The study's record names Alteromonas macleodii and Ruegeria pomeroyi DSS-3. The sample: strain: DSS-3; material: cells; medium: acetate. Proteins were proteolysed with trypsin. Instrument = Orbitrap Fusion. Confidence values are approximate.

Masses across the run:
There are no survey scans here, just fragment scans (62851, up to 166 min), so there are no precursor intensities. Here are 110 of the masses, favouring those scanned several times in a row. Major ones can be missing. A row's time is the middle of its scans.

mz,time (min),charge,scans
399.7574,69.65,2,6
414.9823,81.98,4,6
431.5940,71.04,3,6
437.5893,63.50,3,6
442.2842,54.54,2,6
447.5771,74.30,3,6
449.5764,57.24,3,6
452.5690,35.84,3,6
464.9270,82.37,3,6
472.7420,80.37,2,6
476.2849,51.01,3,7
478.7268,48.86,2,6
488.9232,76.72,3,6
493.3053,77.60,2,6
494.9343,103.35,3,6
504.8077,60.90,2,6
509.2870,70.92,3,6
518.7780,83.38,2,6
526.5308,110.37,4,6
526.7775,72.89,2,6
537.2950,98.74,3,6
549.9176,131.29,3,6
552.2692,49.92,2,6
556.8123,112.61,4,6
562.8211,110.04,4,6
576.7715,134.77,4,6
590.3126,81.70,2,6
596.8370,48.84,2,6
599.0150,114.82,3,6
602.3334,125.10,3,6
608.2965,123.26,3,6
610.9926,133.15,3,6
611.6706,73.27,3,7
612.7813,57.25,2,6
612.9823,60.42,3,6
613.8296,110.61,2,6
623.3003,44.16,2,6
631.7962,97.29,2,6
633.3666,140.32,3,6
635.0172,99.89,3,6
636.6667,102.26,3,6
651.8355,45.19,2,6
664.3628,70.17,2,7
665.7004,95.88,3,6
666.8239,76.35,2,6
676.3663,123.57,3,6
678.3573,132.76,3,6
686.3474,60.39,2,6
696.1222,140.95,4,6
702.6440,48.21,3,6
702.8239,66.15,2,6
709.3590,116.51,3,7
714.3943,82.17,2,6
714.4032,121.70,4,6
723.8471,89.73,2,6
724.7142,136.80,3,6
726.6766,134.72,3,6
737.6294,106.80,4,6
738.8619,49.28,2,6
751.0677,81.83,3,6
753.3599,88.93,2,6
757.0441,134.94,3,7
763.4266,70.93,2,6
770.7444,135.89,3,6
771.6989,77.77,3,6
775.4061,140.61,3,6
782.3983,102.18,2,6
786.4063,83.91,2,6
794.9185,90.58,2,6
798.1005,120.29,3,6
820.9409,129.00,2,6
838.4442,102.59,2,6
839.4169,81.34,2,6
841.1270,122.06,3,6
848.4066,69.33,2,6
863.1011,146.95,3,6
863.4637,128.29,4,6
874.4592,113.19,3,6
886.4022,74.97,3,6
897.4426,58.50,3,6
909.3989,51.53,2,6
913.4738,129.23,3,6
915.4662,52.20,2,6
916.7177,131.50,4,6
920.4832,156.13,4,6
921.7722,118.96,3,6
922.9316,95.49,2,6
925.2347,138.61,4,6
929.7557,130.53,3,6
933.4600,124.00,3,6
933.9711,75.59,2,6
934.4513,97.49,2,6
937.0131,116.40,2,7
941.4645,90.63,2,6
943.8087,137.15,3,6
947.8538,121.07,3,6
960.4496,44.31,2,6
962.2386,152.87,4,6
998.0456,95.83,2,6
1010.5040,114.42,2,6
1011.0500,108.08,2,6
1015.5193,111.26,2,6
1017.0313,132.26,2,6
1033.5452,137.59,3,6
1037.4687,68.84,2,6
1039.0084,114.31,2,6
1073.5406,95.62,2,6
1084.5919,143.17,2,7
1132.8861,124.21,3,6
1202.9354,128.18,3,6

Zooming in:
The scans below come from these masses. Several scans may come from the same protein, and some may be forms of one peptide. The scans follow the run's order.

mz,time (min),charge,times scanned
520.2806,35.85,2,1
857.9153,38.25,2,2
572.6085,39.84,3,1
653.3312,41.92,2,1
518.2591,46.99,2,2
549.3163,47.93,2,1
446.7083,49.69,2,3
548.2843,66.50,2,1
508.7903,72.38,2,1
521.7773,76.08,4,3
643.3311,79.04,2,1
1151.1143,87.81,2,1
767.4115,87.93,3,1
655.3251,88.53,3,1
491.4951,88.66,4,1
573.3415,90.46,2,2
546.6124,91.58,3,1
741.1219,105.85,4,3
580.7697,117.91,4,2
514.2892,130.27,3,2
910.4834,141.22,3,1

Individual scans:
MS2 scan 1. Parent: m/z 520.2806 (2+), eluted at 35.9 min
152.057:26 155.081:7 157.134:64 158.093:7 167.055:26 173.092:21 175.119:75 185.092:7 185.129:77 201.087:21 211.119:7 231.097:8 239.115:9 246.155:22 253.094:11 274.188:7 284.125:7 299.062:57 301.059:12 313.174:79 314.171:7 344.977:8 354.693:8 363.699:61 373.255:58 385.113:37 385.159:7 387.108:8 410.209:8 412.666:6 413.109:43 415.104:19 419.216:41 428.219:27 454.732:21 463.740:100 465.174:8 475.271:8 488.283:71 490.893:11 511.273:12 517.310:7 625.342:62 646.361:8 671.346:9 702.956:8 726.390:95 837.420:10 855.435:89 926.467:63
Interpreted peaks: y8++ (463.74), y6+ (726.39), y7+ (855.44), y5++ (313.17), b2+ (185.13), y1+ (175.12), y4+ (488.28), a2+ (157.13), y8+ (926.47), y5+ (625.34), y6++ (363.70), y3+ (373.26), y7-H2O++ (419.22), y7++ (428.22), internal-AE-CO (173.09), y8-H2O++ (454.73), internal-AE (201.09), parent-H2O++ (511.27), internal-HD (253.09), y7-H2O+ (837.42), internal-TH (239.12), y6-H2O++ (354.69), internal-ET (231.10), y1-NH3+ (158.09), y2+ (274.19), internal-TH-CO (211.12), b3+ (314.17)
Putative peptide: IAETHDVVR (prob. 0.99)
From: ATPase AAA-type core domain-containing protein (SPOA0082, Q5LLE5)

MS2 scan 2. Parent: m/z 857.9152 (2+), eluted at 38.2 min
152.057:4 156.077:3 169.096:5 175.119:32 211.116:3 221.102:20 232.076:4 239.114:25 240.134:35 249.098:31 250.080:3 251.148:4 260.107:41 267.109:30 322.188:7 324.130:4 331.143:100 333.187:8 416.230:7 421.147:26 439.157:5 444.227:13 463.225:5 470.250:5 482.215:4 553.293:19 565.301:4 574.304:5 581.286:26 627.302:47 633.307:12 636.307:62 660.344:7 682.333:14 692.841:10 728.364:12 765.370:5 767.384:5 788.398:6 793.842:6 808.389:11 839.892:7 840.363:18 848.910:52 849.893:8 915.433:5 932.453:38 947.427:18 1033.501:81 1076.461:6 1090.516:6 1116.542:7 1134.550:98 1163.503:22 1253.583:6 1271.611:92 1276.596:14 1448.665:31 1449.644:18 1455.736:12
Interpreted peaks: b3+ (331.14), y12+ (1134.55), y13+ (1271.61), y11+ (1033.50), y13++ (636.31), parent-H2O++ (848.91), y13-H2O++ (627.30), b2+ (260.11), y10+ (932.45), y1+ (175.12), b5+ (581.29), internal-HT (239.11), internal-HT-H2O (221.10), a5+ (553.29), b6+ (682.33), b4+ (444.23), y15++ (728.36), y15+ (1455.74), y16++ (808.39), y14++ (692.84), y7+ (660.34), y12-H2O+ (1116.54), a4+ (416.23), internal-AIH (322.19), y13-H2O+ (1253.58), y8+ (788.40), b7-H2O+ (765.37), y10-NH3+ (915.43), internal-C[Carbamidomethyl]AIH (482.22), internal-IH (251.15), internal-C[Carbamidomethyl]A (232.08)
Putative peptide: VC[Carbamidomethyl]AIHTTGSQSGNGAVR (prob. 0.99)
From: Serine protease (SPO2645, Q5LQ51)

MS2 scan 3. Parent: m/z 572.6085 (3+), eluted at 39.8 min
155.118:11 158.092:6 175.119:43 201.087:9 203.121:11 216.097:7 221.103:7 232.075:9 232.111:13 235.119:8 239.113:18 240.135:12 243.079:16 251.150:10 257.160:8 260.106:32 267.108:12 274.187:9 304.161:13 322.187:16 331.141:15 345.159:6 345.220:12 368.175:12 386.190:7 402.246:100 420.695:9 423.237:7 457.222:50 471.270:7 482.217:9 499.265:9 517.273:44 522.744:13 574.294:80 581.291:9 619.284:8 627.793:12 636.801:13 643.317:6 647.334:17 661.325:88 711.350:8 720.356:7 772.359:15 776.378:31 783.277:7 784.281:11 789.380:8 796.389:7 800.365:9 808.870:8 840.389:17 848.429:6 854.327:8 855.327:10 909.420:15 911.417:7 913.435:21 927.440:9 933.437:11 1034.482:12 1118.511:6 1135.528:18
Against scan 2, the neutral mass is about 0.99 Da heavier. The peaks in common include that scan's b2+, b3+, b5+ and y1+. Shifted by that mass: scan 2's y7+ to 661.33, y8+ to 789.38, y10+ to 933.44, y11+ to 1034.48, y12+ to 1135.53.
Interpreted peaks: y4+ (402.25), y7+ (661.33), y6+ (574.29), y5+ (517.27), y1+ (175.12), b2+ (260.11), y12+ (1135.53), internal-HT (239.11), b8+ (840.39), internal-AIH (322.19), y8-NH3+ (772.36), b9-H2O+ (909.42), b3+ (331.14), y13++ (636.80), a2+ (232.11), y3+ (345.22), y11+ (1034.48), y13-H2O++ (627.79), y10+ (933.44), internal-IH (251.15), y16-NH3++ (800.37), y2+ (274.19), b9+ (927.44), b5+ (581.29), internal-C[Carbamidomethyl]A (232.08), internal-C[Carbamidomethyl]AIH (482.22), y8+ (789.38), y16++ (808.87), y2-NH3+ (257.16), y8-H2O++ (386.19), internal-AIHT (423.24), internal-HT-H2O (221.10), internal-SQ (216.10), y15-NH3++ (720.36), y12-NH3+ (1118.51), y1-NH3+ (158.09), y7-H2O+ (643.32), internal-C[Carbamidomethyl]AI (345.16)
Putative peptide: VC[Carbamidomethyl]AIHTTGSQSGN[Deamidated]GAVR (prob. 0.99)
From: Serine protease (SPO2645, Q5LQ51)

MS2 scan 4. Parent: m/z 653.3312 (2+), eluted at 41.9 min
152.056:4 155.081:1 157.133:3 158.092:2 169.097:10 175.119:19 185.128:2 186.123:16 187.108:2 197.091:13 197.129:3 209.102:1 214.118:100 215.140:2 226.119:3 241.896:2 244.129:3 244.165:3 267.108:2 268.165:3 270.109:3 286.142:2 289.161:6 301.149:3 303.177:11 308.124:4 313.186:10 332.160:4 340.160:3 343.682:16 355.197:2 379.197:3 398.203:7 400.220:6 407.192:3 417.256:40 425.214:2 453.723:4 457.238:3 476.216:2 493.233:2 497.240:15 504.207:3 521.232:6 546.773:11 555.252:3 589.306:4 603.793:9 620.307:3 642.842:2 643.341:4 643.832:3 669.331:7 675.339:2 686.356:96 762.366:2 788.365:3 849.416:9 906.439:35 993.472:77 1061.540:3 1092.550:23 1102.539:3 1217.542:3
Interpreted peaks: b2+ (214.12), y7+ (686.36), y10+ (993.47), y4+ (417.26), y9+ (906.44), y11+ (1092.55), y1+ (175.12), a2+ (186.12), y7++ (343.68), y10++ (497.24), b2-NH3+ (197.09), y11++ (546.77), internal-VS-H2O (169.10), b3+ (313.19), y8+ (849.42), y12++ (603.79), internal-PGDK (398.20), y7-NH3+ (669.33), b4+ (400.22), y3+ (289.16), y6+ (589.31), internal-SGY (308.12), y9++ (453.72), internal-DK (244.13), b6+ (620.31), internal-PGD (270.11), internal-VSGY (407.19), internal-NVS (301.15), b5+ (457.24), y8++ (425.21), internal-VS (187.11), y1-NH3+ (158.09), internal-PG (155.08)
Putative peptide: VNVSGYPGDKGGR (prob. 0.99)
From: Serine protease (SPO2645, Q5LQ51)

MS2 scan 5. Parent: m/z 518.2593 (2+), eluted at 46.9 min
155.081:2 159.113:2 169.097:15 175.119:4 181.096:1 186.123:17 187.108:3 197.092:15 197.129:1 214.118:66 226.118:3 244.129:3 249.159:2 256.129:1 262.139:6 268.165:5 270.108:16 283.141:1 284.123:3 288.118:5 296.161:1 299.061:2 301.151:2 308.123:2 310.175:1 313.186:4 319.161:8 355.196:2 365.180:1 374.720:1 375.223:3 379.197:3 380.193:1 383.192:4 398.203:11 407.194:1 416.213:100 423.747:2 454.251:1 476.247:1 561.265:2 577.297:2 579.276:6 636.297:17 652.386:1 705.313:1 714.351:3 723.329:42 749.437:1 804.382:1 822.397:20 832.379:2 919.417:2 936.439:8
Relative to scan 4, the neutral mass is about 270.14 Da lighter. Shared peaks include that scan's b2+ and b3+. Shifted by that mass: that scan's y6+ to 319.16 (y3+ here), y7+ to 416.21 (y4+ here), y8+ to 579.28 (y5+ here), y9+ to 636.30 (y6+ here), y10+ to 723.33 (y7+ here).
Interpreted peaks: y4+ (416.21), b2+ (214.12), y7+ (723.33), y8+ (822.40), a2+ (186.12), y6+ (636.30), internal-PGD (270.11), internal-VS-H2O (169.10), b2-NH3+ (197.09), y4-H2O+ (398.20), y9+ (936.44), y3+ (319.16), y2+ (262.14), y5+ (579.28), b4-NH3+ (383.19), b3+ (313.19), internal-VS (187.11), y2-H2O+ (244.13), internal-VS-CO (159.11), y3-H2O+ (301.15), y9-NH3+ (919.42), internal-SGY (308.12), internal-PG (155.08), y5-H2O+ (561.27), y8-H2O+ (804.38), y7-H2O+ (705.31), internal-VSGY (407.19), b3-NH3+ (296.16)
Putative peptide: VNVSGYPGDK (prob. 0.99)
From: Serine protease (SPO2645, Q5LQ51)

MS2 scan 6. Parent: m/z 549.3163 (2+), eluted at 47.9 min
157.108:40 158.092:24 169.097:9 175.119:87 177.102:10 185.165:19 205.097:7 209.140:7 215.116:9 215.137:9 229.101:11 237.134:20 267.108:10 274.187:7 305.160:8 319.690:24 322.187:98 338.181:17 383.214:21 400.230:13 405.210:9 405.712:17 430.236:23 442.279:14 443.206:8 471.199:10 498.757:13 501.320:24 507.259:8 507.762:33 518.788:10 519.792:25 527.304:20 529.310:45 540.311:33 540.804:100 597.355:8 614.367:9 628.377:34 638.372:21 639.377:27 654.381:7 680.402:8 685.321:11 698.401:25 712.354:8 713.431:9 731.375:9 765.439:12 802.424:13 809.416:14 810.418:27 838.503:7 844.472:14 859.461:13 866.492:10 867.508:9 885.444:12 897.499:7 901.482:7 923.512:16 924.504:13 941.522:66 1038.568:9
Interpreted peaks: parent-NH3++ (540.80), y1+ (175.12), y9+ (941.52), y1-H2O+ (157.11), parent-H2O++ (540.31), b6+ (698.40), y1-NH3+ (158.09), b2-NH3+ (237.13), b9+ (923.51), y8+ (844.47), y9-NH3+ (924.50), y4+ (400.23), b8+ (866.49), y6+ (614.37), y7+ (713.43), y2-NH3+ (215.12), b5+ (597.36)
Putative peptide: RPMVLTPAGR (prob. 0.99)
From: Transcriptional regulator, LysR family (SPO0980, Q5LUS3)

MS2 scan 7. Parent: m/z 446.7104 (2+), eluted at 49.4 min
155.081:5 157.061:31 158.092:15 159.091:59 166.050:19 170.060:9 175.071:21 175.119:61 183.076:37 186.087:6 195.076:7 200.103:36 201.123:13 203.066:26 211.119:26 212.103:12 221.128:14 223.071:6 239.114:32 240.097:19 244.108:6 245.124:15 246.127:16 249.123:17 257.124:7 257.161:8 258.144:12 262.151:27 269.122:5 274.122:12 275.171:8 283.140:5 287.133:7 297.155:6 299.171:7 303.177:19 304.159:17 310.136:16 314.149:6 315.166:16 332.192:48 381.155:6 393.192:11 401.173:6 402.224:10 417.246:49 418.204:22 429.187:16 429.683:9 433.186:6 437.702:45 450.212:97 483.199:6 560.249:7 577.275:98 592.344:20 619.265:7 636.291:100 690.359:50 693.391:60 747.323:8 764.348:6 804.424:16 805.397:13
Interpreted peaks: y4+ (577.28), y1+ (175.12), y5+ (690.36), y3+ (417.25), b2+ (203.07), a2+ (175.07), y2+ (304.16), y1-NH3+ (158.09), y2-NH3+ (287.13), y4-NH3+ (560.25)
Putative peptide: SDLC[Carbamidomethyl]IER (prob. 0.90)
From: Serine protease (SPO2645, Q5LQ51)
Probable co-eluting peptide: QQWGMSR (2+), giving b2+ (257.12), y2+ (262.15), y3+ (393.19), y4+ (450.21), y5+ (636.29), y6+ (764.35)

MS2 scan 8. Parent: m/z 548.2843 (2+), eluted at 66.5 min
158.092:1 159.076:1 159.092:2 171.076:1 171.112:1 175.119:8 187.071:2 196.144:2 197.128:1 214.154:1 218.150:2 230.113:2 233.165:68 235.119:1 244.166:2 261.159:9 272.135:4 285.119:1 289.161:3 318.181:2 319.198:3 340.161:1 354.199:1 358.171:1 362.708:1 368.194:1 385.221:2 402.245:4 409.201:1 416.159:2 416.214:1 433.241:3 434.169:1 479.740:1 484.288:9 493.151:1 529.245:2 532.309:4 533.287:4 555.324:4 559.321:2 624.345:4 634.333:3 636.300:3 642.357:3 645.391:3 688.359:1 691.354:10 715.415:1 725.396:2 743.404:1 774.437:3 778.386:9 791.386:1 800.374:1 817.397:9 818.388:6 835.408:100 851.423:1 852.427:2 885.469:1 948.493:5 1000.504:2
Interpreted peaks: y8+ (835.41), a2+ (233.17), y6+ (691.35), y7+ (778.39), b2+ (261.16), y8-H2O+ (817.40), y1+ (175.12), y8-NH3+ (818.39), y9+ (948.49), y4+ (533.29), y2-NH3+ (272.14), y3+ (402.25), y5+ (634.33), y2+ (289.16), b3+ (318.18), y3-NH3+ (385.22), internal-IG (171.11), internal-GT (159.08), y1-NH3+ (158.09), y8-H2O++ (409.20)
Putative peptide: FIGSGTMINR (prob. 0.99)
From: Serine protease (SPO2645, Q5LQ51)

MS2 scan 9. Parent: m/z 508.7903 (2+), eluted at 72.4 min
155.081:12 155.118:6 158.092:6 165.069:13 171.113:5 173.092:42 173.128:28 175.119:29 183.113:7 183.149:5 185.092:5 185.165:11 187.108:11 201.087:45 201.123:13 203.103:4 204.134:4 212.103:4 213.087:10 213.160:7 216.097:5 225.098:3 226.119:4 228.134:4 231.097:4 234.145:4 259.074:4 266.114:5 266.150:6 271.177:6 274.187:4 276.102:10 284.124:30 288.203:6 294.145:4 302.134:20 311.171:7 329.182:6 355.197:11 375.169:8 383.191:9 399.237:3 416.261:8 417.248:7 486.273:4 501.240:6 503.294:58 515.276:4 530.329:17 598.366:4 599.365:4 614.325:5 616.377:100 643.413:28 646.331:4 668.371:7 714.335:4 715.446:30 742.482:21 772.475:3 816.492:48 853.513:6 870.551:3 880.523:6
Interpreted peaks: y5+ (616.38), y4+ (503.29), y7+ (816.49), b2+ (201.09), a2+ (173.09), b3-H2O+ (284.12), y6+ (715.45), y1+ (175.12), internal-TV-CO (173.13), b3+ (302.13), internal-TV (201.12), internal-VL-CO (185.17), internal-ET-H2O (213.09), b4-H2O+ (383.19), y3+ (416.26), internal-LSQ-H2O (311.17), internal-TV-H2O (183.11), internal-VL (213.16), y2-NH3+ (271.18), y2+ (288.20), internal-LSQ (329.18), y1-NH3+ (158.09), internal-SQ (216.10), internal-ET (231.10), internal-ET-CO (203.10), y5-H2O+ (598.37), y3-NH3+ (399.24)
Putative peptide: AETVLSQLR (prob. 0.99)
From: Transcriptional regulator, LysR family (SPO0980, Q5LUS3)

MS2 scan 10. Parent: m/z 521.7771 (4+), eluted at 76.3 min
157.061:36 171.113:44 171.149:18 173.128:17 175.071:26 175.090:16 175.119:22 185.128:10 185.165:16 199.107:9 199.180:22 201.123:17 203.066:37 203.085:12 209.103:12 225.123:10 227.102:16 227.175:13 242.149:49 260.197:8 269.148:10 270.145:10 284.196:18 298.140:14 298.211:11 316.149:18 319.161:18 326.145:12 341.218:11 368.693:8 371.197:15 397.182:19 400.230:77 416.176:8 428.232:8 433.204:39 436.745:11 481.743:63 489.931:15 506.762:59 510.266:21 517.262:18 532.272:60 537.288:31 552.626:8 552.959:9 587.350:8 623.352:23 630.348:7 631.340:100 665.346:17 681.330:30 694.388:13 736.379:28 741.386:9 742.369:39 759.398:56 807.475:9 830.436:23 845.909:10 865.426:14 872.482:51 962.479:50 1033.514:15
Interpreted peaks: y3+ (400.23), y8++ (481.74), y8+ (962.48), b2+ (203.07), y4+ (537.29), y6+ (736.38), a2+ (175.07), y1+ (175.12), internal-STHA (397.18), y9++ (517.26), b3+ (316.15), y5+ (665.35), y9+ (1033.51), y13+++ (489.93), y7+ (865.43), b3-H2O+ (298.14), internal-STH (326.15), internal-ALL (298.21), y4++ (269.15), y15+++ 13C (552.96), y6++ (368.69), y15+++ (552.63), y11++ (630.35)
Putative peptide: SDLISTHALLAPEAQHPQR (prob. 0.99)
From: Serine protease (SPO2645, Q5LQ51)

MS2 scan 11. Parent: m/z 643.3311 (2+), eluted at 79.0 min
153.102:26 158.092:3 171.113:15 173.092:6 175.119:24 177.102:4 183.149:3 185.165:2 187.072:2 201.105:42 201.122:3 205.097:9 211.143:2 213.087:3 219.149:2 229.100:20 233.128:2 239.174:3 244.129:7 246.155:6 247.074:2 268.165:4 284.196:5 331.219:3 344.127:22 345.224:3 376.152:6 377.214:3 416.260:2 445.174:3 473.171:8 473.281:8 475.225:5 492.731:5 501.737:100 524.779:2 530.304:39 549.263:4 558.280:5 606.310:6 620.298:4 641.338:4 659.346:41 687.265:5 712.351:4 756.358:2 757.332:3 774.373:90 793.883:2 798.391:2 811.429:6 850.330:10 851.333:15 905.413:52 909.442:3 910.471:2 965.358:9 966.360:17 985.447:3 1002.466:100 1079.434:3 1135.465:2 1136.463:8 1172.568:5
Interpreted peaks: y10++ (501.74), y10+ (1002.47), y8+ (774.37), y9+ (905.41), internal-PM-CO (201.11), y7+ (659.35), y6+ (530.30), b2-H2O+ (153.10), y1+ (175.12), internal-PMD (344.13), internal-PM (229.10), b2+ (171.11), y5+ (473.28), internal-PMDE (473.17), y2+ (246.16), b3+ (284.20), y11++ (558.28), y10-H2O++ (492.73), y12+ (1172.57), y7-H2O+ (641.34), internal-GLP (268.17), y3+ (345.22), internal-LP-CO (183.15), y10-NH3+ (985.45), y1-NH3+ (158.09), b7+ (756.36), internal-LP (211.14), y4+ (416.26), internal-EG (187.07), internal-MD (247.07)
Putative peptide: LGLPMDEGGAVAR (prob. 0.99)
From: Anhydro-N-acetylmuramic acid kinase (anmK, Q5LQK6)

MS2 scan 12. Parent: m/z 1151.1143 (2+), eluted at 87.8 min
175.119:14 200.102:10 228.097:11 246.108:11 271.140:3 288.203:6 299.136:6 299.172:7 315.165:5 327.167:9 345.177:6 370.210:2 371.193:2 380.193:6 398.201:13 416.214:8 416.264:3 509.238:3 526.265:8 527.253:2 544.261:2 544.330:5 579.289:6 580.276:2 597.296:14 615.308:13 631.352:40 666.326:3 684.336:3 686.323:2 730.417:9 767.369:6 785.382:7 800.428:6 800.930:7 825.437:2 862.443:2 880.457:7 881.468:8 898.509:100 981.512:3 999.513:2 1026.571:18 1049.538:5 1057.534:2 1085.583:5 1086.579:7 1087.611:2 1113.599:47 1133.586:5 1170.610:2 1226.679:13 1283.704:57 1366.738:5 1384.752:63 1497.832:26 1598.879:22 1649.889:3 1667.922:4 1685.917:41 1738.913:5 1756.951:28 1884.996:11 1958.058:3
Interpreted peaks: y8+ (898.51), y13+ (1384.75), y12+ (1283.70), y10+ (1113.60), y16+ (1685.92), y5+ (631.35), y17+ (1756.95), y14+ (1497.83), y15+ (1598.88), y9+ (1026.57), y1+ (175.12), b7-H2O+ (597.30), b5-H2O+ (398.20), y11+ (1226.68), b7+ (615.31), b3+ (246.11), b3-H2O+ (228.10), internal-AQ (200.10), b4-H2O+ (327.17), y6+ (730.42), b6-H2O+ (526.27), b5+ (416.21), b9-H2O+ (785.38), internal-VAQ (299.17), y2+ (288.20), b4+ (345.18), y13-H2O+ (1366.74), internal-VSQ (315.17), y3+ (416.26), b8-H2O+ (684.34), internal-AQA (271.14), internal-QQL (370.21), b11-H2O+ (999.51)
Putative peptide: TGSVAQASTLTGLSQPAVSQQLR selected as M+1 (prob. 0.99)
From: Transcriptional regulator, LysR family (SPO0980, Q5LUS3)

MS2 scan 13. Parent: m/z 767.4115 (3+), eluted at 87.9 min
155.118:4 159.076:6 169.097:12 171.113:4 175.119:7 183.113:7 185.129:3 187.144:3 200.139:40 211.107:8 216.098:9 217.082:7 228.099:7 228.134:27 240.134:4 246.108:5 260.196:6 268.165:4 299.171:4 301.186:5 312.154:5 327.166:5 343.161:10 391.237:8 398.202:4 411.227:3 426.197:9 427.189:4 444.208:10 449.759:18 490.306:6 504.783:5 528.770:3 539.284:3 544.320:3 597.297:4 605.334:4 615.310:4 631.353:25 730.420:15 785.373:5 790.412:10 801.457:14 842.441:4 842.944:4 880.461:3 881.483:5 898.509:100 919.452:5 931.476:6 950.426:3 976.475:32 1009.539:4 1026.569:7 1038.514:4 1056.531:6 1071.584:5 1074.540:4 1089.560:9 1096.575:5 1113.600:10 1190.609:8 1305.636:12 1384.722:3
Interpreted peaks: y8+ (898.51), y5+ (631.35), y8++ (449.76), y6+ (730.42), y7+ (801.46), internal-PA (169.10), y10+ (1113.60), internal-SQ (216.10), b3-H2O+ (228.10), y1+ (175.12), y9+ (1026.57), b12-H2O+ (1056.53), b2+ (159.08), y21++ (1071.58), b3+ (246.11), b9-H2O+ (785.37), b4-H2O+ (327.17), y9-H2O++ (504.78), y8-NH3+ (881.48), y10-NH3+ (1096.58), internal-PAV (268.17), b12+ (1074.54), b7+ (615.31), b5-H2O+ (398.20), b7-H2O+ (597.30), y9-NH3+ (1009.54), internal-VA (171.11), internal-VAQ (299.17), y11-NH3++ (605.33), y4+ (544.32)
Putative peptide: TGSVAQASTLTGLSQPAVSQQLR (prob. 0.99)
From: Transcriptional regulator, LysR family (SPO0980, Q5LUS3)
Probable co-eluting peptide: NLDTLGEGQDVMLK (2+), giving b2+ (228.13), y2+ (260.20), b3+ (343.16), y3+ (391.24), b4+ (444.21), y4+ (490.31), y7+ (790.41), y8+ (919.45), y9+ (976.48), y10+ (1089.56), y11+ (1190.61), y12+ (1305.64)

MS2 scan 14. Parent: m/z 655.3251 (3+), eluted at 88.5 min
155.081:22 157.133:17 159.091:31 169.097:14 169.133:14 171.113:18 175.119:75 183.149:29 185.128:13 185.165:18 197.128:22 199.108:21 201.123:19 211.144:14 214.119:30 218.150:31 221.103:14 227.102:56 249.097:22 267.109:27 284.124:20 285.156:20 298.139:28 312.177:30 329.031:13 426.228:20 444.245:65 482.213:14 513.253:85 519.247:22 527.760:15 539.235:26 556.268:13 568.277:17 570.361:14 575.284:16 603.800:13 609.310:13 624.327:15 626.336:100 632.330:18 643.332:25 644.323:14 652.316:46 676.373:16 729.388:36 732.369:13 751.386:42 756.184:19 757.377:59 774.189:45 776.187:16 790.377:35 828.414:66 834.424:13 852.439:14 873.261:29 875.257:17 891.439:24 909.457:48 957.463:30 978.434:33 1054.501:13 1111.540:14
Interpreted peaks: y5+ (626.34), y4+ (513.25), y1+ (175.12), y7+ (828.41), y6+ (757.38), internal-PE (227.10), b9+ (909.46), b6+ (652.32), b7+ (751.39), imm. W (159.09), y8+ (957.46), y2+ (312.18), internal-PEA (298.14), b5+ (539.24), b9-H2O+ (891.44), internal-GP (155.08), y9-NH3++ (519.25), internal-PE-CO (199.11), y3+ (426.23), internal-GPE (284.12), internal-VT (201.12), internal-GI (171.11), b11++ (568.28), a6+ (624.33), y9++ (527.76), b8+ (852.44), y10+ (1111.54), b4+ (482.21), y9+ (1054.50), y14-H2O++ (732.37), y10++ (556.27), b8-H2O+ (834.42), y5-NH3+ (609.31), b12++ (603.80)
Putative peptide: TGWHGIVTGPEAMLSNHR selected as M+1 (prob. 0.99)
From: Serine protease (SPO2645, Q5LQ51)

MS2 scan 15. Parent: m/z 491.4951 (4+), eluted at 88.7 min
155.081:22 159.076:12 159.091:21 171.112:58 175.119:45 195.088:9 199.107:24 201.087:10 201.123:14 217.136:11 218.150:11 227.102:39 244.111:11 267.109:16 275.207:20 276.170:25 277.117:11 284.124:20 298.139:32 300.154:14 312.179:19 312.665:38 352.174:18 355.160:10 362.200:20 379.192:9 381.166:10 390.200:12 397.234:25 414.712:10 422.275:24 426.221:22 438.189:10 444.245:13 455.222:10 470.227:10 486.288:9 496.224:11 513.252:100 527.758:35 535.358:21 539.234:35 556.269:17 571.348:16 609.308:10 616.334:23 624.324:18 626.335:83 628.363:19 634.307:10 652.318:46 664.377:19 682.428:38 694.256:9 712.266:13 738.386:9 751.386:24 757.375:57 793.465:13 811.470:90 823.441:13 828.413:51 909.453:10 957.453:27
Interpreted peaks: y4+ (513.25), y5+ (626.34), internal-GI (171.11), y6+ (757.38), y7+ (828.41), b6+ (652.32), y1+ (175.12), internal-PE (227.10), y9++ (527.76), b5+ (539.23), internal-PEA (298.14), y8+ (957.45), b7+ (751.39), internal-PE-CO (199.11), y3+ (426.22), internal-GP (155.08), imm. W (159.09), internal-GPE (284.12), y2+ (312.18), y9+++ (352.17), a6+ (624.32), y10++ (556.27), internal-VT (201.12), b2+ (159.08), y4-NH3+ (496.22), internal-GWHG (438.19), y8-H2O++ (470.23), internal-GWH (381.17), internal-GPEA (355.16), y7++ (414.71), y5-NH3+ (609.31), b9+ (909.45), b6-H2O+ (634.31), internal-EA (201.09), internal-HG (195.09), y6++ (379.19)
Putative peptide: TGWHGIVTGPEAMLSNHR (prob. 0.99)
From: Serine protease (SPO2645, Q5LQ51)

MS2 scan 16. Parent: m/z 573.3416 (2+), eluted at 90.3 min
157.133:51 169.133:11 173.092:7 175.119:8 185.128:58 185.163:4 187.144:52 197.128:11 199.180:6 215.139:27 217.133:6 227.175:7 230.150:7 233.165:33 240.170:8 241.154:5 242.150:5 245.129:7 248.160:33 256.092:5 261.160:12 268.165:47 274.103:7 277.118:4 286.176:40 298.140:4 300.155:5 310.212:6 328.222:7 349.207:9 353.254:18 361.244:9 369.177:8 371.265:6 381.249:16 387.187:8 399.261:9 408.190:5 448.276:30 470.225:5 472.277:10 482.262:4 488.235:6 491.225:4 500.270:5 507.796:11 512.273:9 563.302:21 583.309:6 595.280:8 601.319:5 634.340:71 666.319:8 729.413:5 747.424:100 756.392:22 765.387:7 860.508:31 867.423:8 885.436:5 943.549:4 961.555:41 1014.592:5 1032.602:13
Interpreted peaks: y7+ (747.42), y6+ (634.34), b2+ (185.13), internal-TL-CO (187.14), a2+ (157.13), b3-H2O+ (268.17), y9+ (961.56), b3+ (286.18), y2+ (248.16), y8+ (860.51), y4+ (448.28), internal-TL (215.14), y5+ (563.30), b4-H2O+ (381.25), y10+ (1032.60), internal-TL-H2O (197.13), y10-H2O++ (507.80), y9-H2O++ (472.28), b4+ (399.26), y3+ (361.24), internal-LADS (387.19), internal-LL (227.18), internal-AT (173.09), internal-ADS (274.10), y2-H2O+ (230.15), internal-TLL (328.22), internal-LL-CO (199.18), internal-TLL-H2O (310.21), a4+ (371.27), internal-LAD (300.16), y10-H2O+ (1014.59), y7-H2O+ (729.41), internal-ADS-H2O (256.09), y9-H2O+ (943.55)
Putative peptide: LATLLADSLTK (prob. 0.99)
From: Transcriptional regulator, LysR family (SPO0980, Q5LUS3)

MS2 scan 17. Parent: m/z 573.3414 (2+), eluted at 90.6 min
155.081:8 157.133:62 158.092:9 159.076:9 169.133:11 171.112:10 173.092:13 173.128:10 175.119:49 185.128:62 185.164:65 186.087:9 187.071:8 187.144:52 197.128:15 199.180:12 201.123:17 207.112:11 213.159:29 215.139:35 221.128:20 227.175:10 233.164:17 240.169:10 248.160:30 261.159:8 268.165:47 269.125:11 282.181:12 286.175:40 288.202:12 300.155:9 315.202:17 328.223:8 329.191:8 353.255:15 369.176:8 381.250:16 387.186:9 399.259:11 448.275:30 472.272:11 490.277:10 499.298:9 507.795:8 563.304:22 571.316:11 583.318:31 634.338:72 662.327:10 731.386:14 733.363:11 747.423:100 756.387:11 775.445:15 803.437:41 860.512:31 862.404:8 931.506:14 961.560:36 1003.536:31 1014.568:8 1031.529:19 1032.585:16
Same precursor as scan 16 and at about the same time. Recurring here: that scan's y2+, y4+, y5+, y6+, y7+, y8+, y9+ and y10+.
Interpreted peaks: y7+ (747.42), y6+ (634.34), a2+ (157.13), b2+ (185.13), internal-TL-CO (187.14), b3-H2O+ (268.17), b3+ (286.18), y9+ (961.56), internal-TL (215.14), y8+ (860.51), y4+ (448.28), y2+ (248.16), y5+ (563.30), internal-SL (201.12), b4-H2O+ (381.25), y10+ (1032.59), internal-TL-H2O (197.13), internal-AT (173.09), internal-LL-CO (199.18), y9-H2O++ (472.27), b4+ (399.26), internal-LL (227.18), internal-SL-CO (173.13), internal-LAD (300.16), internal-AD-CO (159.08), internal-LADS (387.19), y10-H2O++ (507.80), internal-AD (187.07), internal-TLL (328.22), internal-AT-H2O (155.08)
Putative peptide: LATLLADSLTK (prob. 0.99)
From: Transcriptional regulator, LysR family (SPO0980, Q5LUS3)

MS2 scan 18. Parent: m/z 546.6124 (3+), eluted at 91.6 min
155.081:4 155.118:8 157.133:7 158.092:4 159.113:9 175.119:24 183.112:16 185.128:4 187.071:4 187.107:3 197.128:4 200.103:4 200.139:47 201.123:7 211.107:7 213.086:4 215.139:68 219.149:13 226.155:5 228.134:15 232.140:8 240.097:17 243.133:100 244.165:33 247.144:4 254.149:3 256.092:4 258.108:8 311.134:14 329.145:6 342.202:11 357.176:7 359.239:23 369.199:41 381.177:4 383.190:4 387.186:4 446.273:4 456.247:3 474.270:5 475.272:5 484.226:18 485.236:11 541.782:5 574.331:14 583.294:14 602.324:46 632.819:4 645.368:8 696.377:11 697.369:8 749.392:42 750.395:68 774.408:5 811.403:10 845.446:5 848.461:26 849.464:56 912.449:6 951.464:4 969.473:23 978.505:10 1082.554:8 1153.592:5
Interpreted peaks: a2+ (200.14), y3+ (369.20), y1+ (175.12), y9+ (969.47), y4+ (484.23), b2+ (228.13), internal-EQA-H2O (311.13), y5+ (583.29), b4+ (485.24), y6+ (696.38), y7+ (811.40), y10+ (1082.55), y2+ (232.14), b2-NH3+ (211.11), b3+ (357.18), internal-EQA (329.15), y8+ (912.45), y10++ (541.78), y11+ (1153.59), y12-NH3++ (632.82), y1-NH3+ (158.09), y9-H2O+ (951.46), internal-LGTD (387.19)
Putative peptide: NLEQALGTDLVDHGR (prob. 0.99)
From: Transcriptional regulator, LysR family (SPO0980, Q5LUS3)
Probable co-eluting peptide: LEVFGADALR (2+), giving b2+ (243.13), b3+ (342.20), y3+ (359.24), y6+ (602.32), y7+ (749.39), y8+ (848.46)

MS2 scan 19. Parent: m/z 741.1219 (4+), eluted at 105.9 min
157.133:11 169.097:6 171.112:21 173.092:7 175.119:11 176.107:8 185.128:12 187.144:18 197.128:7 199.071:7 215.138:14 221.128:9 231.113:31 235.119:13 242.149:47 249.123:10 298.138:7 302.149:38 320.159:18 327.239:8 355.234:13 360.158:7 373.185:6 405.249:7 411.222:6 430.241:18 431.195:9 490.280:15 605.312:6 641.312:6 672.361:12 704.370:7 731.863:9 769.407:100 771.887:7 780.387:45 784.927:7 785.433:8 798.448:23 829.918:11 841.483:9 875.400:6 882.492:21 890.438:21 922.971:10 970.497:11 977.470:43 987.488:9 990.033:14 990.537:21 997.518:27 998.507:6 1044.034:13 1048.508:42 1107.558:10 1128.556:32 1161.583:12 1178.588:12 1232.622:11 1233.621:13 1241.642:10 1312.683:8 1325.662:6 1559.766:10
Interpreted peaks: y15++ (780.39), y22-NH3++ (1128.56), y8+ (798.45), y4+ (430.24), a2+ (187.14), b2+ (215.14), y20++ (1044.03), y12-NH3+ (1161.58), y12+ (1178.59), y16++ (829.92), y1+ (175.12), y10+ (970.50), y15+ (1559.77), y18++ (922.97), y11+ (1107.56), y14++ (731.86), y19++ (987.49), y15-NH3++ (771.89), b2-H2O+ (197.13), y13+ (1325.66), b9+ (875.40)
Putative peptide: ITGTDSNSVLESVVPHFAHGDGPTLPSAR (prob. 0.99)
From: ATPase AAA-type core domain-containing protein (SPOA0082, Q5LLE5)
Probable co-eluting peptide: AVALMDLPPGLEEK (2+), giving b2+ (171.11), b3+ (242.15), b4+ (355.23), y7+ (769.41), y8+ (882.49), y9+ (997.52), y11+ (1241.64), y12+ (1312.68)

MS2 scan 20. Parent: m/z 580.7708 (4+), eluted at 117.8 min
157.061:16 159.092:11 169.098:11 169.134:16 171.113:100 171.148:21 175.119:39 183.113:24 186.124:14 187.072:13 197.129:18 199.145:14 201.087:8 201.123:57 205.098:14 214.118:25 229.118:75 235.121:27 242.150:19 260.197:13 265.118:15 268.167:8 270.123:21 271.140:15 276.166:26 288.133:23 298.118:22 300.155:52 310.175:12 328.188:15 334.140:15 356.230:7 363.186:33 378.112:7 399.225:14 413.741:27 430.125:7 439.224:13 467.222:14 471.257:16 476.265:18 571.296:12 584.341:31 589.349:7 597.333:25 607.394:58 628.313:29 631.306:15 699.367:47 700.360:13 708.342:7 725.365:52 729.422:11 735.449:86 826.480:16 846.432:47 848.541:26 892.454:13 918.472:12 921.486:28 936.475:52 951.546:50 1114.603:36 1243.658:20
Interpreted peaks: none
Putative peptide: not identified

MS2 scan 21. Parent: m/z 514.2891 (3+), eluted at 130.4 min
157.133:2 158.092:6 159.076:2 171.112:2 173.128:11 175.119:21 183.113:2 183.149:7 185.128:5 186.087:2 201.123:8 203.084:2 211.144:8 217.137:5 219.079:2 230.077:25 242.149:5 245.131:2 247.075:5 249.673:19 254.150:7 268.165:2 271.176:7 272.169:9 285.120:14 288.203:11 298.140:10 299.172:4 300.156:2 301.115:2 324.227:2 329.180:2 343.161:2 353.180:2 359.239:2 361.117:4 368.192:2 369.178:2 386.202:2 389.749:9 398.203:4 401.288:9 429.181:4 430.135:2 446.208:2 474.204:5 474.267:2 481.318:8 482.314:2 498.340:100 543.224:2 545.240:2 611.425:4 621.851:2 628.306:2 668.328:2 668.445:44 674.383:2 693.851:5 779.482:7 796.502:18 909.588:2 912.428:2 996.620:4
Interpreted peaks: y4+ (498.34), y6+ (668.45), b3+ (230.08), y1+ (175.12), y4++ (249.67), y7+ (796.50), y2+ (288.20), internal-SL-CO (173.13), y3+ (401.29), y4-NH3+ (481.32), internal-LP (211.14), internal-SL (201.12), y7-NH3+ (779.48), y2-NH3+ (271.18), internal-LP-CO (183.15), y1-NH3+ (158.09), internal-ML-CO (217.14), b5+ (474.20), internal-LA (185.13), internal-LQ (242.15), internal-DM (247.08), y5+ (611.43), internal-LQG (299.17), y9+ (996.62), b4+ (361.12), internal-LA-CO (157.13), y8+ (909.59), internal-AS (159.08), internal-QG (186.09), internal-SLQG (386.20), internal-SL-H2O (183.11), internal-LPL (324.23), b10-H2O+ (912.43), b6+ (545.24), internal-ML (245.13), internal-DM-CO (219.08), internal-GL (171.11), a5+ (446.21), internal-GLP (268.17), internal-SLQ (329.18)
Putative peptide: GGDMLASLQGLPLLR (prob. 0.99)
From: Transcriptional regulator, LysR family (SPO0980, Q5LUS3)

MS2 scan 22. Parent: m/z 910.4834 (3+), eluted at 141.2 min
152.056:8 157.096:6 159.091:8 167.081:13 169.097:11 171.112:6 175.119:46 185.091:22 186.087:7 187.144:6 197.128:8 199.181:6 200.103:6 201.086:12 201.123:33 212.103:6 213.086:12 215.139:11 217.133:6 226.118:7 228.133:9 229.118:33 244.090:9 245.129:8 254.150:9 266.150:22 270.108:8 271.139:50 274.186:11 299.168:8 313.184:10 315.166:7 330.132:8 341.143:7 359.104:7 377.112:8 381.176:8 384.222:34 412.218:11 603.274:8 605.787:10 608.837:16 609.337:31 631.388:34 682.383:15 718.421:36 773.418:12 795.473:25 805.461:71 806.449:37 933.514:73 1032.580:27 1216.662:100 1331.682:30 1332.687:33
Interpreted peaks: y11+ (1216.66), y8+ (933.51), y7+ (805.46), b3+ (271.14), y1+ (175.12), y6+ (718.42), b4+ (384.22), y5+ (631.39), internal-LD (229.12), internal-LD-CO (201.12), y12+ 13C (1332.69), y11++ 13C (609.34), y12+ (1331.68), y9+ (1032.58), b8+ (795.47), internal-PS (185.09), y11++ (608.84), b7+ (682.38), internal-PS-H2O (167.08), internal-DP (213.09), y2+ (274.19), internal-TL (215.14), internal-PSVQ (412.22), internal-AQL (313.18), internal-LN (228.13), internal-LNA (299.17), internal-C[Carbamidomethyl]DT (377.11), internal-TL-H2O (197.13), internal-NA (186.09), internal-SVQ (315.17), internal-PS-CO (157.10), internal-AQ (200.10), internal-TL-CO (187.14)
Putative peptide: AAQLLNALC[Carbamidomethyl]DTLLDPSVQSSPLFVR selected as M+1 (prob. 0.99)
From: ATPase AAA-type core domain-containing protein (SPOA0082, Q5LLE5)

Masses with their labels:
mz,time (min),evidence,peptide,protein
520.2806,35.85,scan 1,IAETHDVVR,ATPase AAA-type core domain-containing protein (Q5LLE5)
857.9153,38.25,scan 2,VC[Carbamidomethyl]AIHTTGSQSGNGAVR,Serine protease (Q5LQ51)
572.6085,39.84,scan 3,VC[Carbamidomethyl]AIHTTGSQSGN[Deamidated]GAVR,Serine protease (Q5LQ51)
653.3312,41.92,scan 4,VNVSGYPGDKGGR,Serine protease (Q5LQ51)
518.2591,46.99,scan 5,VNVSGYPGDK,Serine protease (Q5LQ51)
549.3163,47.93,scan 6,RPMVLTPAGR,"Transcriptional regulator, LysR family (Q5LUS3)"
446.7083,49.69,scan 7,SDLC[Carbamidomethyl]IER,Serine protease (Q5LQ51)
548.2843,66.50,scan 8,FIGSGTMINR,Serine protease (Q5LQ51)
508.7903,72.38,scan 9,AETVLSQLR,"Transcriptional regulator, LysR family (Q5LUS3)"
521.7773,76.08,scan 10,SDLISTHALLAPEAQHPQR,Serine protease (Q5LQ51)
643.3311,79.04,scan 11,LGLPMDEGGAVAR,anmK
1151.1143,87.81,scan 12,TGSVAQASTLTGLSQPAVSQQLR selected as M+1,"Transcriptional regulator, LysR family (Q5LUS3)"
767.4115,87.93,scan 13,TGSVAQASTLTGLSQPAVSQQLR,"Transcriptional regulator, LysR family (Q5LUS3)"
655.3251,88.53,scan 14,TGWHGIVTGPEAMLSNHR selected as M+1,Serine protease (Q5LQ51)
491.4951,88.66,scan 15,TGWHGIVTGPEAMLSNHR,Serine protease (Q5LQ51)
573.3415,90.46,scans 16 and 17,LATLLADSLTK,"Transcriptional regulator, LysR family (Q5LUS3)"
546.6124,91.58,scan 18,NLEQALGTDLVDHGR,"Transcriptional regulator, LysR family (Q5LUS3)"
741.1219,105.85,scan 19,ITGTDSNSVLESVVPHFAHGDGPTLPSAR,ATPase AAA-type core domain-containing protein (Q5LLE5)
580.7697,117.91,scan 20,not assigned,-
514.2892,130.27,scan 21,GGDMLASLQGLPLLR,"Transcriptional regulator, LysR family (Q5LUS3)"
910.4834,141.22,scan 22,AAQLLNALC[Carbamidomethyl]DTLLDPSVQSSPLFVR selected as M+1,ATPase AAA-type core domain-containing protein (Q5LLE5)

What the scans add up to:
- Scans 1, 19 and 22: 3 peptides of ATPase AAA-type core domain-containing protein (SPOA0082, Q5LLE5). These scans cover residues 256-284, 456-464 and 570-594 of its 613 residues.
- Scans 2, 3, 4, 5, 7, 8, 10, 14 and 15: 7 peptides of Serine protease (SPO2645, Q5LQ51). These scans cover residues 24-49, 140-149, 221-251 and 295-311 of its 327 residues.
- Scans 6, 9, 12, 13, 16, 17, 18 and 21: 6 peptides of Transcriptional regulator, LysR family (SPO0980, Q5LUS3). These scans cover residues 18-65, 71-79, 112-122 and 181-195 of its 319 residues.